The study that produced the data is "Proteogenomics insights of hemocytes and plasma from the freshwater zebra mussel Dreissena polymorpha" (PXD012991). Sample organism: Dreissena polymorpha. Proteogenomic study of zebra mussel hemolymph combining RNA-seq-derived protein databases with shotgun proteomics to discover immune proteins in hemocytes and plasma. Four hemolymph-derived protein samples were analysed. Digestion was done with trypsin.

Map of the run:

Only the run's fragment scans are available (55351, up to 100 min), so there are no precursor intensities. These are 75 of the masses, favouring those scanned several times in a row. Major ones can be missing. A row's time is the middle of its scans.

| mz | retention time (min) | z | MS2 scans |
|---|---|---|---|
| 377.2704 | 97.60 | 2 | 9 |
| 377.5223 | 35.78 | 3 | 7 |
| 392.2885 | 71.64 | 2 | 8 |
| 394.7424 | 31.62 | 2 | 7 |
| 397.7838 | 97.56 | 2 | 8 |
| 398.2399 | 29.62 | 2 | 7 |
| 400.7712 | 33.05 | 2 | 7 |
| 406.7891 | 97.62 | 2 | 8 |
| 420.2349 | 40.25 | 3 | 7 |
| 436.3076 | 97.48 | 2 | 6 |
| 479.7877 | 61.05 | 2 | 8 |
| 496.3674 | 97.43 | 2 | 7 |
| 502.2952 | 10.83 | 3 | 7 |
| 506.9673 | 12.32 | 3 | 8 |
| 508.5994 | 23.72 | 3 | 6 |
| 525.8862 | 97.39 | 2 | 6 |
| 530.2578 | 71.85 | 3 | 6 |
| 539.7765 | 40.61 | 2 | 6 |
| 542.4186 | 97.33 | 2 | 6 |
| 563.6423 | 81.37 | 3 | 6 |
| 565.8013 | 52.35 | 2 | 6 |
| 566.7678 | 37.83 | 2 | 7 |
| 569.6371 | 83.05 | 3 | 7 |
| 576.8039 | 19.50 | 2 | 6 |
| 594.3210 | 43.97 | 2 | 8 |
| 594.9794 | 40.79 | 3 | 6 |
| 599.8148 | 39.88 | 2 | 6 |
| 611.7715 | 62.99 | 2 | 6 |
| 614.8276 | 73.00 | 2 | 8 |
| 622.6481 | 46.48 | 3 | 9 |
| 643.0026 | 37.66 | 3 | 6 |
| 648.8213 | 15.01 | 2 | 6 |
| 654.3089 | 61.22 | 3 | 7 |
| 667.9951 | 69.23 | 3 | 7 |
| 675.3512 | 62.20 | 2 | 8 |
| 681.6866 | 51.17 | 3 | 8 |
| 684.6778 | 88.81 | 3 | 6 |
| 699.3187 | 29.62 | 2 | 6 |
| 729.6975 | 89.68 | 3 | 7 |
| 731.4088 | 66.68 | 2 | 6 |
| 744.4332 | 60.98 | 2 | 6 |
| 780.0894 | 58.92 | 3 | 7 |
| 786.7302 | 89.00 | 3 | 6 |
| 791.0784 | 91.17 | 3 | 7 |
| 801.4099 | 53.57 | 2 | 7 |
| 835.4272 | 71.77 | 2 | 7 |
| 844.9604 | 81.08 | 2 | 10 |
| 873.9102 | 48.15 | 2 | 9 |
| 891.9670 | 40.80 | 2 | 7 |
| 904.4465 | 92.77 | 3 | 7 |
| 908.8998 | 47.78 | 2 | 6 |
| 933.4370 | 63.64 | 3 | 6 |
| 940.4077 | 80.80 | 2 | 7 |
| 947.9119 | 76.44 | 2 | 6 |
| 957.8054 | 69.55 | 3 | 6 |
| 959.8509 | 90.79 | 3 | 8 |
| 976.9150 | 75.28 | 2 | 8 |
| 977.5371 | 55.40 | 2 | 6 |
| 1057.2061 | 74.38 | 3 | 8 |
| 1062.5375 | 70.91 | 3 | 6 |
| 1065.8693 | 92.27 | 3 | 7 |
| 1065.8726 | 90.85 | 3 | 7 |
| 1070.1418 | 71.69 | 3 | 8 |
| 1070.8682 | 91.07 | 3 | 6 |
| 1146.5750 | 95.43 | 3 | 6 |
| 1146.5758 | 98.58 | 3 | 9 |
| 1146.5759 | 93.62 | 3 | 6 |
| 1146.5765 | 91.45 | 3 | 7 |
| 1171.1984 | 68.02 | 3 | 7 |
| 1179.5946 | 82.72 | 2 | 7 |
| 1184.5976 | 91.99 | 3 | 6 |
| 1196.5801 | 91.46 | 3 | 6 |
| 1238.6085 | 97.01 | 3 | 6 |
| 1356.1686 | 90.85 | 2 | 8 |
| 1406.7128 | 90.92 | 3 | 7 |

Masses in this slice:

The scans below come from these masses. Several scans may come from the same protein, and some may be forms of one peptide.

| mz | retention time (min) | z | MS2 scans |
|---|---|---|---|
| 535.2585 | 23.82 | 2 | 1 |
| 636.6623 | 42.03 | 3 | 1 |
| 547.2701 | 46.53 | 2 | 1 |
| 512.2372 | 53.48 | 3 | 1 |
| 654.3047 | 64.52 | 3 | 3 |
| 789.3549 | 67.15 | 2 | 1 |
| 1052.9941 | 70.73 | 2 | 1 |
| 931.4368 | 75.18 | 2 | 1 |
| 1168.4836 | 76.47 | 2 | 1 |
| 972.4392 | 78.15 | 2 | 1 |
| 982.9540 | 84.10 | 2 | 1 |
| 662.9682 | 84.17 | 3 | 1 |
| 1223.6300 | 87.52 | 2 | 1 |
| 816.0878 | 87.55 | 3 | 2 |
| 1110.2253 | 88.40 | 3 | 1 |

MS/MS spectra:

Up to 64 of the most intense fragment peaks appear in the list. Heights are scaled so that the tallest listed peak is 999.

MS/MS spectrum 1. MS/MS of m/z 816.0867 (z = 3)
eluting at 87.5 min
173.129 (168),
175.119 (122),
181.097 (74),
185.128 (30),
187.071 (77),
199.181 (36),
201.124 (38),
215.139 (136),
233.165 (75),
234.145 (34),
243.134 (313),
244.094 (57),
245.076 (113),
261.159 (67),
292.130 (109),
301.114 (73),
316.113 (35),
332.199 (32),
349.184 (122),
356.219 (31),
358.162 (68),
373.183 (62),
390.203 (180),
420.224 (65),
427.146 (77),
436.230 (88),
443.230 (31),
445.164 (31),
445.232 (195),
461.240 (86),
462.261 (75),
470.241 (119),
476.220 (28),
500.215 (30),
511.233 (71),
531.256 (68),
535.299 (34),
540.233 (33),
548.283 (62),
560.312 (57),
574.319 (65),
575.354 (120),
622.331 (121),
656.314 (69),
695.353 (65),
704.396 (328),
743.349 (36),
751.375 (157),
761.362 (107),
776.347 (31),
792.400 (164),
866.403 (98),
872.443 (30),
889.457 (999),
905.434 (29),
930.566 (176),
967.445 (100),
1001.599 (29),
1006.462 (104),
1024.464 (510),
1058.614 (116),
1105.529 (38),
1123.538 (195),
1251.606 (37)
Ions assigned:
* 234.145 = y_2 +SK
* 420.224 = y_3 +W
* 548.283 = y_4 +Q
* 695.353 = y_5 +F
* 792.400 = y_6 +P
* 889.457 = y_7 +P
* 445.232 = y_7++
* 243.134 = b_2 +LE
* 390.203 = b_3 +F
* 574.319 = b_5 +IA
* 531.256 = y_4-NH3
* 436.230 = y_7-H2O++
* 215.139 = a_2
* 332.199 = int(FIA)
* 461.240 = int(EFIA)
* 470.241 = int(PPFQ)
* 500.215 = int(PTWD)
* 656.314 = int(PPFQW)
* 743.349 = int(PPFQWS)
Best match: LEFIAVSGPTWDQLPPFQWSK [90%]
Looks chimeric with: EADELFAAGEYQVGTDESVFNR [z=3] - y_1 175.119, b_3 316.113, y_4 535.299, y_5 622.331, y_6 751.375, b_7 776.347, y_7 866.403, y_8 967.445, y_9 1024.464, y_10 1123.538

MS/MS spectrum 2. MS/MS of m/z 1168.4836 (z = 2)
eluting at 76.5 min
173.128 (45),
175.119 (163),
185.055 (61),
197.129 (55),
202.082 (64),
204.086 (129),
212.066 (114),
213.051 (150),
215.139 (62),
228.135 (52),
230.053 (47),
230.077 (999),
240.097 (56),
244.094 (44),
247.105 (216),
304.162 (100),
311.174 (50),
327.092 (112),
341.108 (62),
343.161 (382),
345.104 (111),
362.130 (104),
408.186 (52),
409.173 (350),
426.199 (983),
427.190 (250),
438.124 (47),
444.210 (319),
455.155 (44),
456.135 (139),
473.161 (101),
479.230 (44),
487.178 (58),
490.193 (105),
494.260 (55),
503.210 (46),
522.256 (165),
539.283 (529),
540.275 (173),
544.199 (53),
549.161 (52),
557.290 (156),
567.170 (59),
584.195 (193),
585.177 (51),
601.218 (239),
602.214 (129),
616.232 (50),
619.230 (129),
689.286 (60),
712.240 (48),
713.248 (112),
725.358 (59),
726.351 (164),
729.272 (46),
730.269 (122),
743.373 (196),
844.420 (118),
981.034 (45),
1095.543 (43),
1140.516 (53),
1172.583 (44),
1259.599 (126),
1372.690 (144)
Ions assigned:
* 247.105 = y_2 +NN
* 362.130 = y_3 +D
* 619.230 = y_5 +QE
* 230.077 = b_2 +DN
* 343.161 = b_3 +L
* 444.210 = b_4 +T
* 557.290 = b_5 +L
* 743.373 = b_6 +W
* 844.420 = b_7 +T
* 345.104 = y_3-NH3
* 473.161 = y_4-H2O
* 601.218 = y_5-H2O
* 602.214 = y_5-NH3
* 729.272 = y_6-H2O
* 730.269 = y_6-NH3
* 212.066 = b_2-H2O
* 213.051 = b_2-NH3
* 426.199 = b_4-H2O
* 539.283 = b_5-H2O
* 725.358 = b_6-H2O
* 726.351 = b_6-NH3
* 202.082 = a_2
* 197.129 = int(LT-H2O)
* 215.139 = int(LT)
* 228.135 = int(NL)
* 244.094 = int(DQ)
* 487.178 = int(DDQQ)
* 490.193 = int(WTSD)
Best match: DNLTLWTSDAQNDDQQEDNN [90%]

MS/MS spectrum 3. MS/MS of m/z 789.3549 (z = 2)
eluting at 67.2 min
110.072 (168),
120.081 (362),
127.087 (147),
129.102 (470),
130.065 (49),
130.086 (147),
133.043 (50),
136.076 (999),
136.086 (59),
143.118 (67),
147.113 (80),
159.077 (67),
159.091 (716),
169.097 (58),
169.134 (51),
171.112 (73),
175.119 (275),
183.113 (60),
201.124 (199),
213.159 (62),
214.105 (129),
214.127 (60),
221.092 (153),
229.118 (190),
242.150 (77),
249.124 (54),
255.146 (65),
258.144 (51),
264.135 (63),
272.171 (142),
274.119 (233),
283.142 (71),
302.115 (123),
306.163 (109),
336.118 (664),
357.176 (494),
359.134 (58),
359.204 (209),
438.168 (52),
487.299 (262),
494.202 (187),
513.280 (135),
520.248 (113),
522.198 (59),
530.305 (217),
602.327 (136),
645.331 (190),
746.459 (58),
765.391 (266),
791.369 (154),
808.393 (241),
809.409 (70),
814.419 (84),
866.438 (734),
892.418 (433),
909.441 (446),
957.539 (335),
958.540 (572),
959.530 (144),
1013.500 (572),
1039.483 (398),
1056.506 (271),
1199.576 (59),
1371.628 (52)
Ions assigned:
* 175.119 = y_1 +R
* 272.171 = y_2 +P
* 359.204 = y_3 +S
* 530.305 = y_4 +K(carb)
* 645.331 = y_5 +D
* 808.393 = y_6 +Y
* 909.441 = y_7 +T
* 1056.506 = y_8 +F
* 221.092 = b_2 +YG
* 336.118 = b_3 +D
* 522.198 = b_4 +W
* 255.146 = y_2-NH3
* 513.280 = y_4-NH3
* 791.369 = y_6-NH3
* 892.418 = y_7-NH3
* 1039.483 = y_8-NH3
* 520.248 = y_8-NH3++
* 494.202 = a_4
* 249.124 = int(FT)
* 274.119 = int(DW-CO)
* 302.115 = int(DW)
* 359.134 = int(GDW)
* 120.081 = imm. F
* 136.076 = imm. Y
* 159.091 = imm. W
Best match: YGDWFTYDK(carb)SPR [90%]

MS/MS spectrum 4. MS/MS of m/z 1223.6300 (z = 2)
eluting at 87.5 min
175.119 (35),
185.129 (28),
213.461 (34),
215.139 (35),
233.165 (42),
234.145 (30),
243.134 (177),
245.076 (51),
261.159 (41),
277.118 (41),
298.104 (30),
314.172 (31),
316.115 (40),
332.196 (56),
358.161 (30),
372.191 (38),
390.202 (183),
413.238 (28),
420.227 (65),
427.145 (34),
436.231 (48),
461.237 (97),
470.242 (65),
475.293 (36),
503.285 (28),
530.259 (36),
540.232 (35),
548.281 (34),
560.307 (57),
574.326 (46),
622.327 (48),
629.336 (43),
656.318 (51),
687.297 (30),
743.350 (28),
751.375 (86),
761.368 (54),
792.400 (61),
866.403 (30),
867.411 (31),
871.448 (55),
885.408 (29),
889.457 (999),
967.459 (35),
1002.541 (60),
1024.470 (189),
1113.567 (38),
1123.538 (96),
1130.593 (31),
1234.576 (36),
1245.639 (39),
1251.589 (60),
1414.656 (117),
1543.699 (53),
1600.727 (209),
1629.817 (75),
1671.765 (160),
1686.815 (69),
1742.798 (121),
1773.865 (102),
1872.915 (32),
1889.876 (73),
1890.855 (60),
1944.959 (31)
Same neutral mass as scan 1, in a different charge state and at about the same time. Shared peaks include that scan's b_2, b_3, b_5, y_2, y_3, y_4, y_6 and y_7.
Ions assigned:
* 234.145 = y_2 +SK
* 420.227 = y_3 +W
* 548.281 = y_4 +Q
* 792.400 = y_6 +PF
* 889.457 = y_7 +P
* 1002.541 = y_8 +L
* 1130.593 = y_9 +Q
* 1245.639 = y_10 +D
* 1629.817 = y_13 +PTW
* 1686.815 = y_14 +G
* 1773.865 = y_15 +S
* 1872.915 = y_16 +V
* 243.134 = b_2 +LE
* 390.202 = b_3 +F
* 503.285 = b_4 +I
* 574.326 = b_5 +A
* 871.448 = y_7-H2O
* 1113.567 = y_9-NH3
* 1414.656 = y_11-NH3
* 372.191 = b_3-H2O
* 215.139 = a_2
* 475.293 = a_4
* 185.129 = int(IA)
* 233.165 = int(FI-CO)
* 261.159 = int(FI)
* 277.118 = int(EF)
* 332.196 = int(FIA)
* 461.237 = int(EFIA)
* 470.242 = int(PPFQ)
* 656.318 = int(PPFQW)
* 743.350 = int(PPFQWS)
Best match: LEFIAVSGPTWDQLPPFQWSK [99%]
Looks chimeric with: EADELFAAGEYQVGTDESVFNR [z=2] - y_1 175.119, b_3 316.115, y_3 436.231, y_5 622.327, y_6 751.375, y_7 866.403, y_9 1024.470, y_10 1123.538, y_11 1251.589, y_13 1543.699, y_14 1600.727, y_15 1671.765, y_16 1742.798, y_17 1889.876

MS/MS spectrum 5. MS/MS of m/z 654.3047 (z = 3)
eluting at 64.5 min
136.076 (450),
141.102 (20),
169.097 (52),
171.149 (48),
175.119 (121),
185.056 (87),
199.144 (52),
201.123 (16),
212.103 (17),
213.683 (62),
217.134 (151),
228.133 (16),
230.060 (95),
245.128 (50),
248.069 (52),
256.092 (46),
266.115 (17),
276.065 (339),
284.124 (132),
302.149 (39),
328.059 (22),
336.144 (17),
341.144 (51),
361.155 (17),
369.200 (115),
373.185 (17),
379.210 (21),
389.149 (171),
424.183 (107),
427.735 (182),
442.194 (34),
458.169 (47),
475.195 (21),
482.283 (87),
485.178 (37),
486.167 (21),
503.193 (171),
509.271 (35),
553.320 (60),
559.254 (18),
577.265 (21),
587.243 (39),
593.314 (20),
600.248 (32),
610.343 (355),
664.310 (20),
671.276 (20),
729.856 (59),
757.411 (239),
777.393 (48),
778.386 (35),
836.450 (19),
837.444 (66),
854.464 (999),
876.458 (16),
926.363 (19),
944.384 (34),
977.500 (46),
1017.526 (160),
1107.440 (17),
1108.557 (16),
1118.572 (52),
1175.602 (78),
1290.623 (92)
Ions assigned:
* 175.119 = y_1 +R
* 369.200 = y_3 +GH
* 482.283 = y_4 +L
* 553.320 = y_5 +A
* 610.343 = y_6 +G
* 757.411 = y_7 +F
* 379.210 = y_7++
* 854.464 = y_8 +P
* 427.735 = y_8++
* 1017.526 = y_9 +Y
* 509.271 = y_9++
* 1118.572 = y_10 +T
* 1175.602 = y_11 +G
* 1290.623 = y_12 +D
* 729.856 = y_14++ +PA
* 276.065 = b_2 +C(cam)D
* 389.149 = b_3 +L
* 503.193 = b_4 +N
* 600.248 = b_5 +P
* 671.276 = b_6 +A
* 944.384 = b_9 +DGT
* 1107.440 = b_10 +Y
* 593.314 = y_6-NH3
* 837.444 = y_8-NH3
* 485.178 = b_4-H2O
* 486.167 = b_4-NH3
* 926.363 = b_9-H2O
* 248.069 = a_2
* 361.155 = a_3
* 475.195 = a_4
* 141.102 = int(PA-CO)
* 169.097 = int(PA)
* 212.103 = int(NP)
* 217.134 = int(PF-CO)
* 228.133 = int(LN)
* 245.128 = int(PF)
* 284.124 = int(PAD)
* 302.149 = int(PFG)
* 341.144 = int(PADG)
* 373.185 = int(PFGA)
* 442.194 = int(PADGT)
* 136.076 = imm. Y
Best match: C(cam)DLNPADGTYPFGALGHR [99%]

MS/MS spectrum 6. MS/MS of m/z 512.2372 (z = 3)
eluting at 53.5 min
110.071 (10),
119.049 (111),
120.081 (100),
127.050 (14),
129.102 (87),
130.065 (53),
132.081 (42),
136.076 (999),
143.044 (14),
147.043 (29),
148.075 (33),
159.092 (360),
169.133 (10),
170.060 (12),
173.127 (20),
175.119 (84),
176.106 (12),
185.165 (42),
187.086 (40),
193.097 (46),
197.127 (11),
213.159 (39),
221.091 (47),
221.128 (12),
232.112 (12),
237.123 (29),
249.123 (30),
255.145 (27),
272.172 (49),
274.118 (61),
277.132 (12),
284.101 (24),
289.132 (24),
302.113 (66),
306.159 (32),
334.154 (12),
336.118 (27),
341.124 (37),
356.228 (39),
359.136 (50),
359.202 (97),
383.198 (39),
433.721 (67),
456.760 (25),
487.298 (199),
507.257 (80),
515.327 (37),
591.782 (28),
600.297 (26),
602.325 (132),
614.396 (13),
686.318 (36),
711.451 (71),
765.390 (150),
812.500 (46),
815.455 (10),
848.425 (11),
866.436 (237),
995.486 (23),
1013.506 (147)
Against scan 3, this peptide measures about 43.01 Da lighter. Shared peaks include scan 3's b_2, b_3, y_1, y_2 and y_3. Shifted by that mass: scan 3's y_4 to 487.298, y_5 to 602.325, y_6 to 765.390, y_7 to 866.436, y_8 to 1013.506.
Ions assigned:
* 175.119 = y_1 +R
* 272.172 = y_2 +P
* 359.202 = y_3 +S
* 487.298 = y_4 +K
* 602.325 = y_5 +D
* 765.390 = y_6 +Y
* 383.198 = y_6++
* 866.436 = y_7 +T
* 433.721 = y_7++
* 1013.506 = y_8 +F
* 507.257 = y_8++
* 600.297 = y_9++ +W
* 686.318 = y_11++ +GD
* 221.091 = b_2 +YG
* 336.118 = b_3 +D
* 255.145 = y_2-NH3
* 848.425 = y_7-H2O
* 995.486 = y_8-H2O
* 591.782 = y_9-NH3++
* 193.097 = a_2
* 221.128 = int(FT-CO)
* 249.123 = int(FT)
* 274.118 = int(DW-CO)
* 302.113 = int(DW)
* 306.159 = int(WF-CO)
* 334.154 = int(WF)
* 359.136 = int(GDW)
* 120.081 = imm. F
* 136.076 = imm. Y
* 159.092 = imm. W
Best match: YGDWFTYDKSPR [99%]
Looks chimeric with: LVTPVVLQR [z=2] - b_2 213.159, y_4 515.327, y_5 614.396, y_6 711.451, y_7 812.500

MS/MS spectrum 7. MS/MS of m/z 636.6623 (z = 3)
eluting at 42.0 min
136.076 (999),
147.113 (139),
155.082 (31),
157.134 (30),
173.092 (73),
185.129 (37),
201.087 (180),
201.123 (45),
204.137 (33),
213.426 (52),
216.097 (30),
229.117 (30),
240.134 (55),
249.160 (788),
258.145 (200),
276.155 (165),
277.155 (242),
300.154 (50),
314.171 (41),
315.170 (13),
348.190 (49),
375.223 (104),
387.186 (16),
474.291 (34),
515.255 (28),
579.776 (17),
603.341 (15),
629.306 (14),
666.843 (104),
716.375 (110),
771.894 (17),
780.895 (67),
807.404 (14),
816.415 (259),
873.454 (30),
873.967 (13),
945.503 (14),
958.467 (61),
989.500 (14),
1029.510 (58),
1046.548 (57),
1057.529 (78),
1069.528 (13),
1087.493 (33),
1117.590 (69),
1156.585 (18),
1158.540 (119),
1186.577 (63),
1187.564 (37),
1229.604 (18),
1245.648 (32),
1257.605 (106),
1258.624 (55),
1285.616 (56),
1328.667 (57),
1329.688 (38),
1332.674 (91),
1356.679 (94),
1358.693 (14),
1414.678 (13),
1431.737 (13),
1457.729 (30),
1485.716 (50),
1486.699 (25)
Ions assigned:
* 147.113 = y_1 +K
* 276.155 = y_2 +E
* 375.223 = y_3 +V
* 474.291 = y_4 +V
* 603.341 = y_5 +E
* 945.503 = y_8 +ARD
* 1046.548 = y_9 +T
* 1117.590 = y_10 +A
* 1245.648 = y_11 +Q
* 1332.674 = y_12 +S
* 666.843 = y_12++
* 1431.737 = y_13 +V
* 716.375 = y_13++
* 780.895 = y_14++ +E
* 816.415 = y_15++ +A
* 277.155 = b_2 +YL
* 348.190 = b_3 +A
* 258.145 = y_2-H2O
* 1029.510 = y_9-NH3
* 771.894 = y_14-H2O++
* 807.404 = y_15-H2O++
* 249.160 = a_2
* 155.082 = int(AT-H2O)
* 157.134 = int(LA-CO)
* 173.092 = int(AT)
* 185.129 = int(LA)
* 201.087 = int(AE)
* 201.123 = int(EV-CO)
* 216.097 = int(SQ)
* 229.117 = int(EV)
* 300.154 = int(AEV)
* 314.171 = int(LAE)
* 387.186 = int(AEVS)
* 136.076 = imm. Y
Best match: YLAEVSQATARDEVVEK [99%]

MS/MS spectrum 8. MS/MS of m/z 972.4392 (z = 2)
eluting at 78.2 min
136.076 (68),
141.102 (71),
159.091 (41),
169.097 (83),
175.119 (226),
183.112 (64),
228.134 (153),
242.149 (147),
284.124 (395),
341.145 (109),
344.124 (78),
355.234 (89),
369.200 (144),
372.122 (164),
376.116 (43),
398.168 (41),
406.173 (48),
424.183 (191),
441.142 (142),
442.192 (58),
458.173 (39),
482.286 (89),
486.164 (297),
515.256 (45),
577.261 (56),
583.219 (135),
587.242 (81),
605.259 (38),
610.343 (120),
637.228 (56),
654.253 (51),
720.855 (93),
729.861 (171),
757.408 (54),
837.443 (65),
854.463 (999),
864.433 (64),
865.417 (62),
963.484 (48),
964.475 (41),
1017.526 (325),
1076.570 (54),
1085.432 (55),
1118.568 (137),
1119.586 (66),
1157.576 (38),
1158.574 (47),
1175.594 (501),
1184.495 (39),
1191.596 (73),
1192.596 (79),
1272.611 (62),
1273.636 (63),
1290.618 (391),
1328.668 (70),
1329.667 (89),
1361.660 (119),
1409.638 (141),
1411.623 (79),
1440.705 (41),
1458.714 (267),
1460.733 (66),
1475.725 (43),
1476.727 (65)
Relative to scan 5, the neutral mass is about 17.03 Da lighter. Shared peaks include scan 5's y_6, y_7, y_8, y_9, y_10, y_11, y_12 and y_14++. Shifted by that mass: scan 5's b_3 to 372.122, b_4 to 486.164, b_5 to 583.219, b_6 to 654.253.
Ions assigned:
* 175.119 = y_1 +R
* 369.200 = y_3 +GH
* 482.286 = y_4 +L
* 610.343 = y_6 +GA
* 757.408 = y_7 +F
* 854.463 = y_8 +P
* 1017.526 = y_9 +Y
* 1118.568 = y_10 +T
* 1175.594 = y_11 +G
* 1290.618 = y_12 +D
* 1361.660 = y_13 +A
* 1458.714 = y_14 +P
* 729.861 = y_14++
* 372.122 = b_3 +C(pyrocam)DL
* 486.164 = b_4 +N
* 583.219 = b_5 +P
* 654.253 = b_6 +A
* 837.443 = y_8-NH3
* 1157.576 = y_11-H2O
* 1158.574 = y_11-NH3
* 1272.611 = y_12-H2O
* 1440.705 = y_14-H2O
* 720.855 = y_14-H2O++
* 637.228 = b_6-NH3
* 344.124 = a_3
* 458.173 = a_4
* 141.102 = int(PA-CO)
* 169.097 = int(PA)
* 228.134 = int(LN)
* 242.149 = int(GAL)
* 284.124 = int(PAD)
* 341.145 = int(PADG)
* 398.168 = int(NPAD)
* 442.192 = int(PADGT)
* 605.259 = int(PADGTY)
* 136.076 = imm. Y
Best match: C(pyrocam)DLNPADGTYPFGALGHR [70%]

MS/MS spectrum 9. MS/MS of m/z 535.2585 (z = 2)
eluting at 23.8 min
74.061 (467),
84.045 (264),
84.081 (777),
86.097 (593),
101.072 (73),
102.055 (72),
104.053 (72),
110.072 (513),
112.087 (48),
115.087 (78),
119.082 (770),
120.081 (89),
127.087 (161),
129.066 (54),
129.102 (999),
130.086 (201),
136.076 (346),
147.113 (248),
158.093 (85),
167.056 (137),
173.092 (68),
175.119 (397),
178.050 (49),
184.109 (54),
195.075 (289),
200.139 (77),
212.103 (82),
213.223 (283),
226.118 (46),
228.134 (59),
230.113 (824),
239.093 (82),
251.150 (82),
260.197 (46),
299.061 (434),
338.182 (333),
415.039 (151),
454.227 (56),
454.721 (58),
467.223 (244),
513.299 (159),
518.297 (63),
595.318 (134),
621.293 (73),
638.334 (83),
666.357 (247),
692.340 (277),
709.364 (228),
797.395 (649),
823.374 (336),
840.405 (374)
Ions assigned:
* 175.119 = y_1 +R
* 338.182 = y_2 +Y
* 467.223 = y_3 +E
* 638.334 = y_4 +K(carb)
* 709.364 = y_5 +A
* 840.405 = y_6 +M
* 230.113 = b_2 +TQ
* 158.093 = y_1-NH3
* 621.293 = y_4-NH3
* 692.340 = y_5-NH3
* 823.374 = y_6-NH3
* 212.103 = b_2-H2O
* 74.061 = a_1
* 84.045 = imm. E-H2O
* 101.072 = imm. Q
* 102.055 = imm. E
* 104.053 = imm. M
* 112.087 = imm. R-NH3
* 136.076 = imm. Y
Best match: TQMAK(carb)EYR [80%]

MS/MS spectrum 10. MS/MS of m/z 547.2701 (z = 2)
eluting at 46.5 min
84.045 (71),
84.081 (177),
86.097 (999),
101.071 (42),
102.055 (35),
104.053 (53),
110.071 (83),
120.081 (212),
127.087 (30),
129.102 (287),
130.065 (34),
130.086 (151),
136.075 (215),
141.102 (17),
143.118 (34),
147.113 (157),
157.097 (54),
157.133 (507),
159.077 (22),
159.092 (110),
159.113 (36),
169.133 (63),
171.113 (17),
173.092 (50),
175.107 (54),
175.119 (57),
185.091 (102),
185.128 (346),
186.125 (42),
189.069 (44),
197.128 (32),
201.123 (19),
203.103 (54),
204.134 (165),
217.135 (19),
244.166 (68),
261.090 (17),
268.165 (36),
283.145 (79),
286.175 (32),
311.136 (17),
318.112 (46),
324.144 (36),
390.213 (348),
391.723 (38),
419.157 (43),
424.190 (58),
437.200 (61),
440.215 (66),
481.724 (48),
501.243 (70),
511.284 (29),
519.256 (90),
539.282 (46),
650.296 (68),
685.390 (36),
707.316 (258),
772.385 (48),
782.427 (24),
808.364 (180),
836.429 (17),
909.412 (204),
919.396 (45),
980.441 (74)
Ions assigned:
* 147.113 = y_1 +K
* 204.134 = y_2 +G
* 390.213 = y_3 +W
* 519.256 = y_4 +E
* 650.296 = y_5 +M
* 707.316 = y_6 +G
* 808.364 = y_7 +T
* 909.412 = y_8 +T
* 980.441 = y_9 +A
* 185.128 = b_2 +LA
* 286.175 = b_3 +T
* 129.102 = y_1-H2O
* 130.086 = y_1-NH3
* 186.125 = y_2-H2O
* 501.243 = y_4-H2O
* 481.724 = y_9-H2O++
* 268.165 = b_3-H2O
* 157.133 = a_2
* 159.077 = int(TG)
* 173.092 = int(AT)
* 175.107 = int(TT-CO)
* 185.091 = int(TT-H2O)
* 189.069 = int(GM)
* 203.103 = int(TT)
* 261.090 = int(ME)
* 318.112 = int(GME)
* 419.157 = int(TGME)
* 84.045 = imm. E-H2O
* 84.081 = imm. K-NH3
* 86.097 = imm. L/I
* 102.055 = imm. E
* 104.053 = imm. M
* 159.092 = imm. W
Best match: LATTGMEWGK [99%]

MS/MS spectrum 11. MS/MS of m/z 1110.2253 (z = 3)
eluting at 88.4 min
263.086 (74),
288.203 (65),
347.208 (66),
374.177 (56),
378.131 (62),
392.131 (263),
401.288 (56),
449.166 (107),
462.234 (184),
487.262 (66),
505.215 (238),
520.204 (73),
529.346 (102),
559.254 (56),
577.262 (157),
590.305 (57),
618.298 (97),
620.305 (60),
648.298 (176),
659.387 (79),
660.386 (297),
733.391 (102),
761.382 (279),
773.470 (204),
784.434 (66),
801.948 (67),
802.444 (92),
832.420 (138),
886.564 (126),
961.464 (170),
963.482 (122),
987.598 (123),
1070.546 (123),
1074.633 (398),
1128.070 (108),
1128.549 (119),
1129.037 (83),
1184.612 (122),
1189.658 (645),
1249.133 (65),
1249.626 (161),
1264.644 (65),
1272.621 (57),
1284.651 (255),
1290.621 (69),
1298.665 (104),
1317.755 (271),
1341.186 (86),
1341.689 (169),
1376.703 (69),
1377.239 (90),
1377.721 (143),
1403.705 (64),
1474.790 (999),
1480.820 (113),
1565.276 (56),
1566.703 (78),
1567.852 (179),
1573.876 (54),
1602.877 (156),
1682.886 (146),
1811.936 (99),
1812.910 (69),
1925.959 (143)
Ions assigned:
* 288.203 = y_2 +LR
* 401.288 = y_3 +L
* 529.346 = y_4 +Q
* 660.386 = y_5 +M
* 773.470 = y_6 +I
* 886.564 = y_7 +L
* 987.598 = y_8 +T
* 1074.633 = y_9 +S
* 1189.658 = y_10 +D
* 1317.755 = y_11 +K
* 659.387 = y_11++
* 1480.820 = y_12 +Y
* 1567.852 = y_13 +S
* 784.434 = y_13++
* 1682.886 = y_14 +D
* 1811.936 = y_15 +E
* 1925.959 = y_16 +N
* 963.482 = y_16++
* 1070.546 = y_18++ +TL
* 1128.070 = y_19++ +D
* 1184.612 = y_20++ +L
* 1249.133 = y_21++ +E
* 1284.651 = y_22++ +A
* 1341.186 = y_23++ +I
* 1376.703 = y_24++ +A
* 1565.276 = y_27++ +FDD
* 347.208 = b_3 +KAF
* 462.234 = b_4 +D
* 577.262 = b_5 +D
* 648.298 = b_6 +A
* 761.382 = b_7 +I
* 832.420 = b_8 +A
* 961.464 = b_9 +E
* 1290.621 = b_12 +LDT
* 1403.705 = b_13 +L
* 559.254 = b_5-H2O
* 1272.621 = b_12-H2O
* 620.305 = a_6
* 733.391 = a_7
* 378.131 = int(FDD)
* 449.166 = int(AFDD)
* 1249.626 = y_21++ isotope
* 1341.689 = y_23++ isotope
Best match: KAFDDAIAELDTLNEDSYKDSTLIMQLLR [99%]
Looks chimeric with: MMELLKPLSEVISGIQEFR [z=2] - b_2 263.086, b_3 392.131, b_4 505.215, b_5 618.298, y_13 1474.790, y_14 1602.877

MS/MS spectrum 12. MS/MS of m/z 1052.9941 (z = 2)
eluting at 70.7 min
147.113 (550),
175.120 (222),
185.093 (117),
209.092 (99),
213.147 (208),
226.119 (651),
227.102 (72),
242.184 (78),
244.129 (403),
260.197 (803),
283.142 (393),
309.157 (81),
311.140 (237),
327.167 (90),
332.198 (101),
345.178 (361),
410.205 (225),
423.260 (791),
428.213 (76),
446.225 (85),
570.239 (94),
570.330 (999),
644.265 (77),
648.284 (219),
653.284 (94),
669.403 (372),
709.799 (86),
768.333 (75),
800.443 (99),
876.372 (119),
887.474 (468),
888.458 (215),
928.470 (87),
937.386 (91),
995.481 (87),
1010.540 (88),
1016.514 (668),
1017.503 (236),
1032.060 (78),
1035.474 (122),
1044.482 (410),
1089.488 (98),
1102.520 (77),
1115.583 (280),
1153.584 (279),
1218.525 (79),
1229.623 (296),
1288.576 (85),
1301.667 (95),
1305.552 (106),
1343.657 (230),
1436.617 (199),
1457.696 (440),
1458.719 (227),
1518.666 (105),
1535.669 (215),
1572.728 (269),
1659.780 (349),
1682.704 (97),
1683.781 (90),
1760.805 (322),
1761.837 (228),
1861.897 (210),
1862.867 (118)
Ions assigned:
* 147.113 = y_1 +K
* 260.197 = y_2 +L
* 423.260 = y_3 +Y
* 570.330 = y_4 +F
* 669.403 = y_5 +V
* 800.443 = y_6 +M
* 887.474 = y_7 +S
* 1016.514 = y_8 +E
* 1115.583 = y_9 +V
* 1229.623 = y_10 +N
* 1343.657 = y_11 +N
* 1457.696 = y_12 +N
* 1572.728 = y_13 +D
* 1659.780 = y_14 +S
* 1760.805 = y_15 +T
* 1861.897 = y_16 +T
* 995.481 = y_17++ +K
* 244.129 = b_2 +DK
* 345.178 = b_3 +T
* 446.225 = b_4 +T
* 648.284 = b_6 +SD
* 876.372 = b_8 +NN
* 1089.488 = b_10 +NV
* 1218.525 = b_11 +E
* 1305.552 = b_12 +S
* 653.284 = b_12++
* 1436.617 = b_13 +M
* 1535.669 = b_14 +V
* 768.333 = b_14++
* 242.184 = y_2-H2O
* 226.119 = b_2-H2O
* 227.102 = b_2-NH3
* 327.167 = b_3-H2O
* 428.213 = b_4-H2O
* 709.799 = b_13-H2O++
* 1044.482 = precursor-NH3++
* 283.142 = int(FY-CO)
* 311.140 = int(FY)
* 410.205 = int(VFY)
Best match: DKTTSDNNNVESMVFYLK [99%]

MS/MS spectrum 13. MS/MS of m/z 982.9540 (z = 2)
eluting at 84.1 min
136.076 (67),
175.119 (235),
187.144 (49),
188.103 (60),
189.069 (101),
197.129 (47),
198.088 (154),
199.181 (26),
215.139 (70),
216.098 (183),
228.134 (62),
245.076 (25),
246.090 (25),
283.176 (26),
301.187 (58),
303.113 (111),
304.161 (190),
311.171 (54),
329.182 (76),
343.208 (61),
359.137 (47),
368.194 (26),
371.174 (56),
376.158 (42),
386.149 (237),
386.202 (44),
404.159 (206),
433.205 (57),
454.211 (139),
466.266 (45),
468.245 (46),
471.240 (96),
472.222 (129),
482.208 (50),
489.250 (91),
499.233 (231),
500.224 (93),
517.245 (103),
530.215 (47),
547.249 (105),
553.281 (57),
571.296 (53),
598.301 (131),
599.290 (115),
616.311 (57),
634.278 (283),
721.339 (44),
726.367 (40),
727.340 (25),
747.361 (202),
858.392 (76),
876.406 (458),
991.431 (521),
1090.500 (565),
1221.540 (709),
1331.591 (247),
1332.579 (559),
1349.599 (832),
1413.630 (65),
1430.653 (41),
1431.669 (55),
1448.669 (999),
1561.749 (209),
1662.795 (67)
Ions assigned:
* 175.119 = y_1 +R
* 304.161 = y_2 +E
* 433.205 = y_3 +E
* 547.249 = y_4 +N
* 634.278 = y_5 +S
* 747.361 = y_6 +L
* 876.406 = y_7 +E
* 991.431 = y_8 +D
* 1090.500 = y_9 +V
* 1221.540 = y_10 +M
* 1349.599 = y_11 +Q
* 1448.669 = y_12 +V
* 1561.749 = y_13 +L
* 1662.795 = y_14 +T
* 189.069 = b_2 +GM
* 303.113 = b_3 +N
* 404.159 = b_4 +T
* 517.245 = b_5 +L
* 616.311 = b_6 +V
* 530.215 = y_4-NH3
* 1331.591 = y_11-H2O
* 1332.579 = y_11-NH3
* 1430.653 = y_12-H2O
* 386.149 = b_4-H2O
* 499.233 = b_5-H2O
* 598.301 = b_6-H2O
* 599.290 = b_6-NH3
* 726.367 = b_7-H2O
* 727.340 = b_7-NH3
* 858.392 = b_8-NH3
* 489.250 = a_5
* 187.144 = int(TL-CO)
* 188.103 = int(NT-CO)
* 197.129 = int(TL-H2O)
* 198.088 = int(NT-H2O)
* 215.139 = int(TL)
* 216.098 = int(NT)
* 228.134 = int(VQ)
* 245.076 = int(DE)
* 246.090 = int(MN)
* 311.171 = int(NTL-H2O)
* 329.182 = int(NTL)
Best match: GMNTLVQMVDELSNEER [99%]

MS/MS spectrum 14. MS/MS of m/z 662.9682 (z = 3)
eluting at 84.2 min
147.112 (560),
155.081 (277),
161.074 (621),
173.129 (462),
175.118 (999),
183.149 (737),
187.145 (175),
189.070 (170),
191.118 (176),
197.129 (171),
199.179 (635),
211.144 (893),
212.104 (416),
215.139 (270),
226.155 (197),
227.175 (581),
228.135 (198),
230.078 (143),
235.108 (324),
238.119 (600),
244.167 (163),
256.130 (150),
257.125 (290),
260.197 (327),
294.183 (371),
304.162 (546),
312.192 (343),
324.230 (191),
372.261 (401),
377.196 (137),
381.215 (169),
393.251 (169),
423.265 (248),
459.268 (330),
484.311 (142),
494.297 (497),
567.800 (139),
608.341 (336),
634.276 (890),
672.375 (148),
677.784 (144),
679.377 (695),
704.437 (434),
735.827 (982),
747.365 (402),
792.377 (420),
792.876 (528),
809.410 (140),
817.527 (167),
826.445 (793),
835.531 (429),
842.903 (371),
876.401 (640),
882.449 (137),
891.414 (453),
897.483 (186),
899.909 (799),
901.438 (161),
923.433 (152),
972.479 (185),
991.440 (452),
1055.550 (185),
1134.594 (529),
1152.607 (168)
Compared with scan 13, this peptide measures about 21.99 Da heavier. Recurring here: that scan's b_2, y_1, y_2, y_5, y_6 and y_7.
Ions assigned:
* 175.118 = y_1 +R
* 304.162 = y_2 +E
* 634.276 = y_5 +SNE
* 747.365 = y_6 +L
* 876.401 = y_7 +E
* 735.827 = y_12++
* 792.377 = y_13++ +L
* 842.903 = y_14++ +T
* 899.909 = y_15++ +N
* 189.070 = b_2 +GM
* 677.784 = y_11-NH3++
* 891.414 = y_15-NH3++
* 161.074 = a_2
* 792.876 = y_13++ isotope
Best match: GMNTLVQMVDELSNEER with a sodium ion in place of a proton (+21.982 Da); the site is not settled [90%]

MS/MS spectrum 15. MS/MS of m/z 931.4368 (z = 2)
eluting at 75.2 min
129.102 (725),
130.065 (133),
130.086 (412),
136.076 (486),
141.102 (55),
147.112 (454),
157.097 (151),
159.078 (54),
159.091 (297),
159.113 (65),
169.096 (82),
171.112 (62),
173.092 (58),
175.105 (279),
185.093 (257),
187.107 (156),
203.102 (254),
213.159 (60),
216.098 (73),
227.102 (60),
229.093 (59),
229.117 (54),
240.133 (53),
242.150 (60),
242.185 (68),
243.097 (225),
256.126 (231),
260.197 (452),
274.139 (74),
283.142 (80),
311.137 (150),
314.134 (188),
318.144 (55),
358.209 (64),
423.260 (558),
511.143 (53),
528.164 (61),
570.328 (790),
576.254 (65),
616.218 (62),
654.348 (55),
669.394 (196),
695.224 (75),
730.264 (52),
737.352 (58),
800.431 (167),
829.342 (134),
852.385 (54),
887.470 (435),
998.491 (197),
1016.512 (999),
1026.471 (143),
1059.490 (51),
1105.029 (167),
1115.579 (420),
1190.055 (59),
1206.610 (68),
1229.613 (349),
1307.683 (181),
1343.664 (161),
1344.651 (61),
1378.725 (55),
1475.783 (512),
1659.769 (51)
Relative to scan 12, the neutral mass is about 243.11 Da lighter. Recurring here: scan 12's y_5, y_6, y_7, y_8, y_9, y_10, y_11 and y_14.
Ions assigned:
* 147.112 = y_1 +K
* 260.197 = y_2 +L
* 423.260 = y_3 +Y
* 570.328 = y_4 +F
* 669.394 = y_5 +V
* 800.431 = y_6 +M
* 887.470 = y_7 +S
* 1016.512 = y_8 +E
* 1115.579 = y_9 +V
* 1229.613 = y_10 +N
* 1343.664 = y_11 +N
* 1659.769 = y_14 +SDN
* 203.102 = b_2 +TT
* 129.102 = y_1-H2O
* 130.086 = y_1-NH3
* 242.185 = y_2-H2O
* 998.491 = y_8-H2O
* 185.093 = b_2-H2O
* 616.218 = b_6-NH3
* 730.264 = b_7-NH3
* 829.342 = b_8-NH3
* 175.105 = a_2
* 229.093 = int(NN)
* 229.117 = int(VE)
* 283.142 = int(FY-CO)
* 311.137 = int(FY)
* 136.076 = imm. Y
Best match: TTSDNNNVESMVFYLK [99%]

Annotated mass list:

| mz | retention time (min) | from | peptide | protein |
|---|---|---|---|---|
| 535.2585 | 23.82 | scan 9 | TQMAK(carb)EYR (uncertain) | 14-3-3 domain-containing protein (A0A9D4I938), if the peptide is right |
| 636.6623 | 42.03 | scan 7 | YLAEVSQATARDEVVEK | 14-3-3 domain-containing protein (A0A9D4I938) |
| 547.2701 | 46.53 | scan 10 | LATTGMEWGK | Phospholipase B-like (A0A9D4BIT9) |
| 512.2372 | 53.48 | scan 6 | YGDWFTYDKSPR | Phospholipase B-like (A0A9D4BIT9) |
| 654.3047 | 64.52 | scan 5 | C(cam)DLNPADGTYPFGALGHR | Phospholipase B-like (A0A9D4BIT9) |
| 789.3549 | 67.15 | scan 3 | YGDWFTYDK(carb)SPR | Phospholipase B-like (A0A9D4BIT9) |
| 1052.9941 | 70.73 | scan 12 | DKTTSDNNNVESMVFYLK | 14-3-3 domain-containing protein (A0A9D4I938) |
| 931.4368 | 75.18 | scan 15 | TTSDNNNVESMVFYLK | 14-3-3 domain-containing protein (A0A9D4I938) |
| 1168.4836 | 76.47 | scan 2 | DNLTLWTSDAQNDDQQEDNN | 14-3-3 domain-containing protein (A0A9D4I938) |
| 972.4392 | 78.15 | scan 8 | C(pyrocam)DLNPADGTYPFGALGHR (uncertain) | Phospholipase B-like (A0A9D4BIT9), if the peptide is right |
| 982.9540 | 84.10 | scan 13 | GMNTLVQMVDELSNEER | 14-3-3 domain-containing protein (A0A9D4I938) |
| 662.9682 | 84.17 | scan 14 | GMNTLVQMVDELSNEER and a sodium ion in place of a proton (+21.982 Da), position not fixed by the fragments | 14-3-3 domain-containing protein (A0A9D4I938) |
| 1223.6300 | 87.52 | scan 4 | LEFIAVSGPTWDQLPPFQWSK | Phospholipase B-like (A0A9D4BIT9) |
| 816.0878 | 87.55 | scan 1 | LEFIAVSGPTWDQLPPFQWSK | Phospholipase B-like (A0A9D4BIT9) |
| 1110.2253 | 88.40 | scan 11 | KAFDDAIAELDTLNEDSYKDSTLIMQLLR | 14-3-3 domain-containing protein (A0A9D4I938) |

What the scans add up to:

- Scans 1, 3, 4, 5, 6 and 10: 4 peptides of Phospholipase B-like (DPMN_083818, A0A9D4BIT9). These scans cover residues 304-313, 395-406, 456-473 and 491-511 of its 541 residues. Scan 8 may belong here too.
- Scans 2, 7, 11, 12, 13, 14 and 15: 6 peptides of 14-3-3 domain-containing protein (DPMN_187485, A0A9D4I938). These scans cover residues 27-43, 113-130, 138-154 and 203-251 of its 251 residues. Scan 9 may belong here too.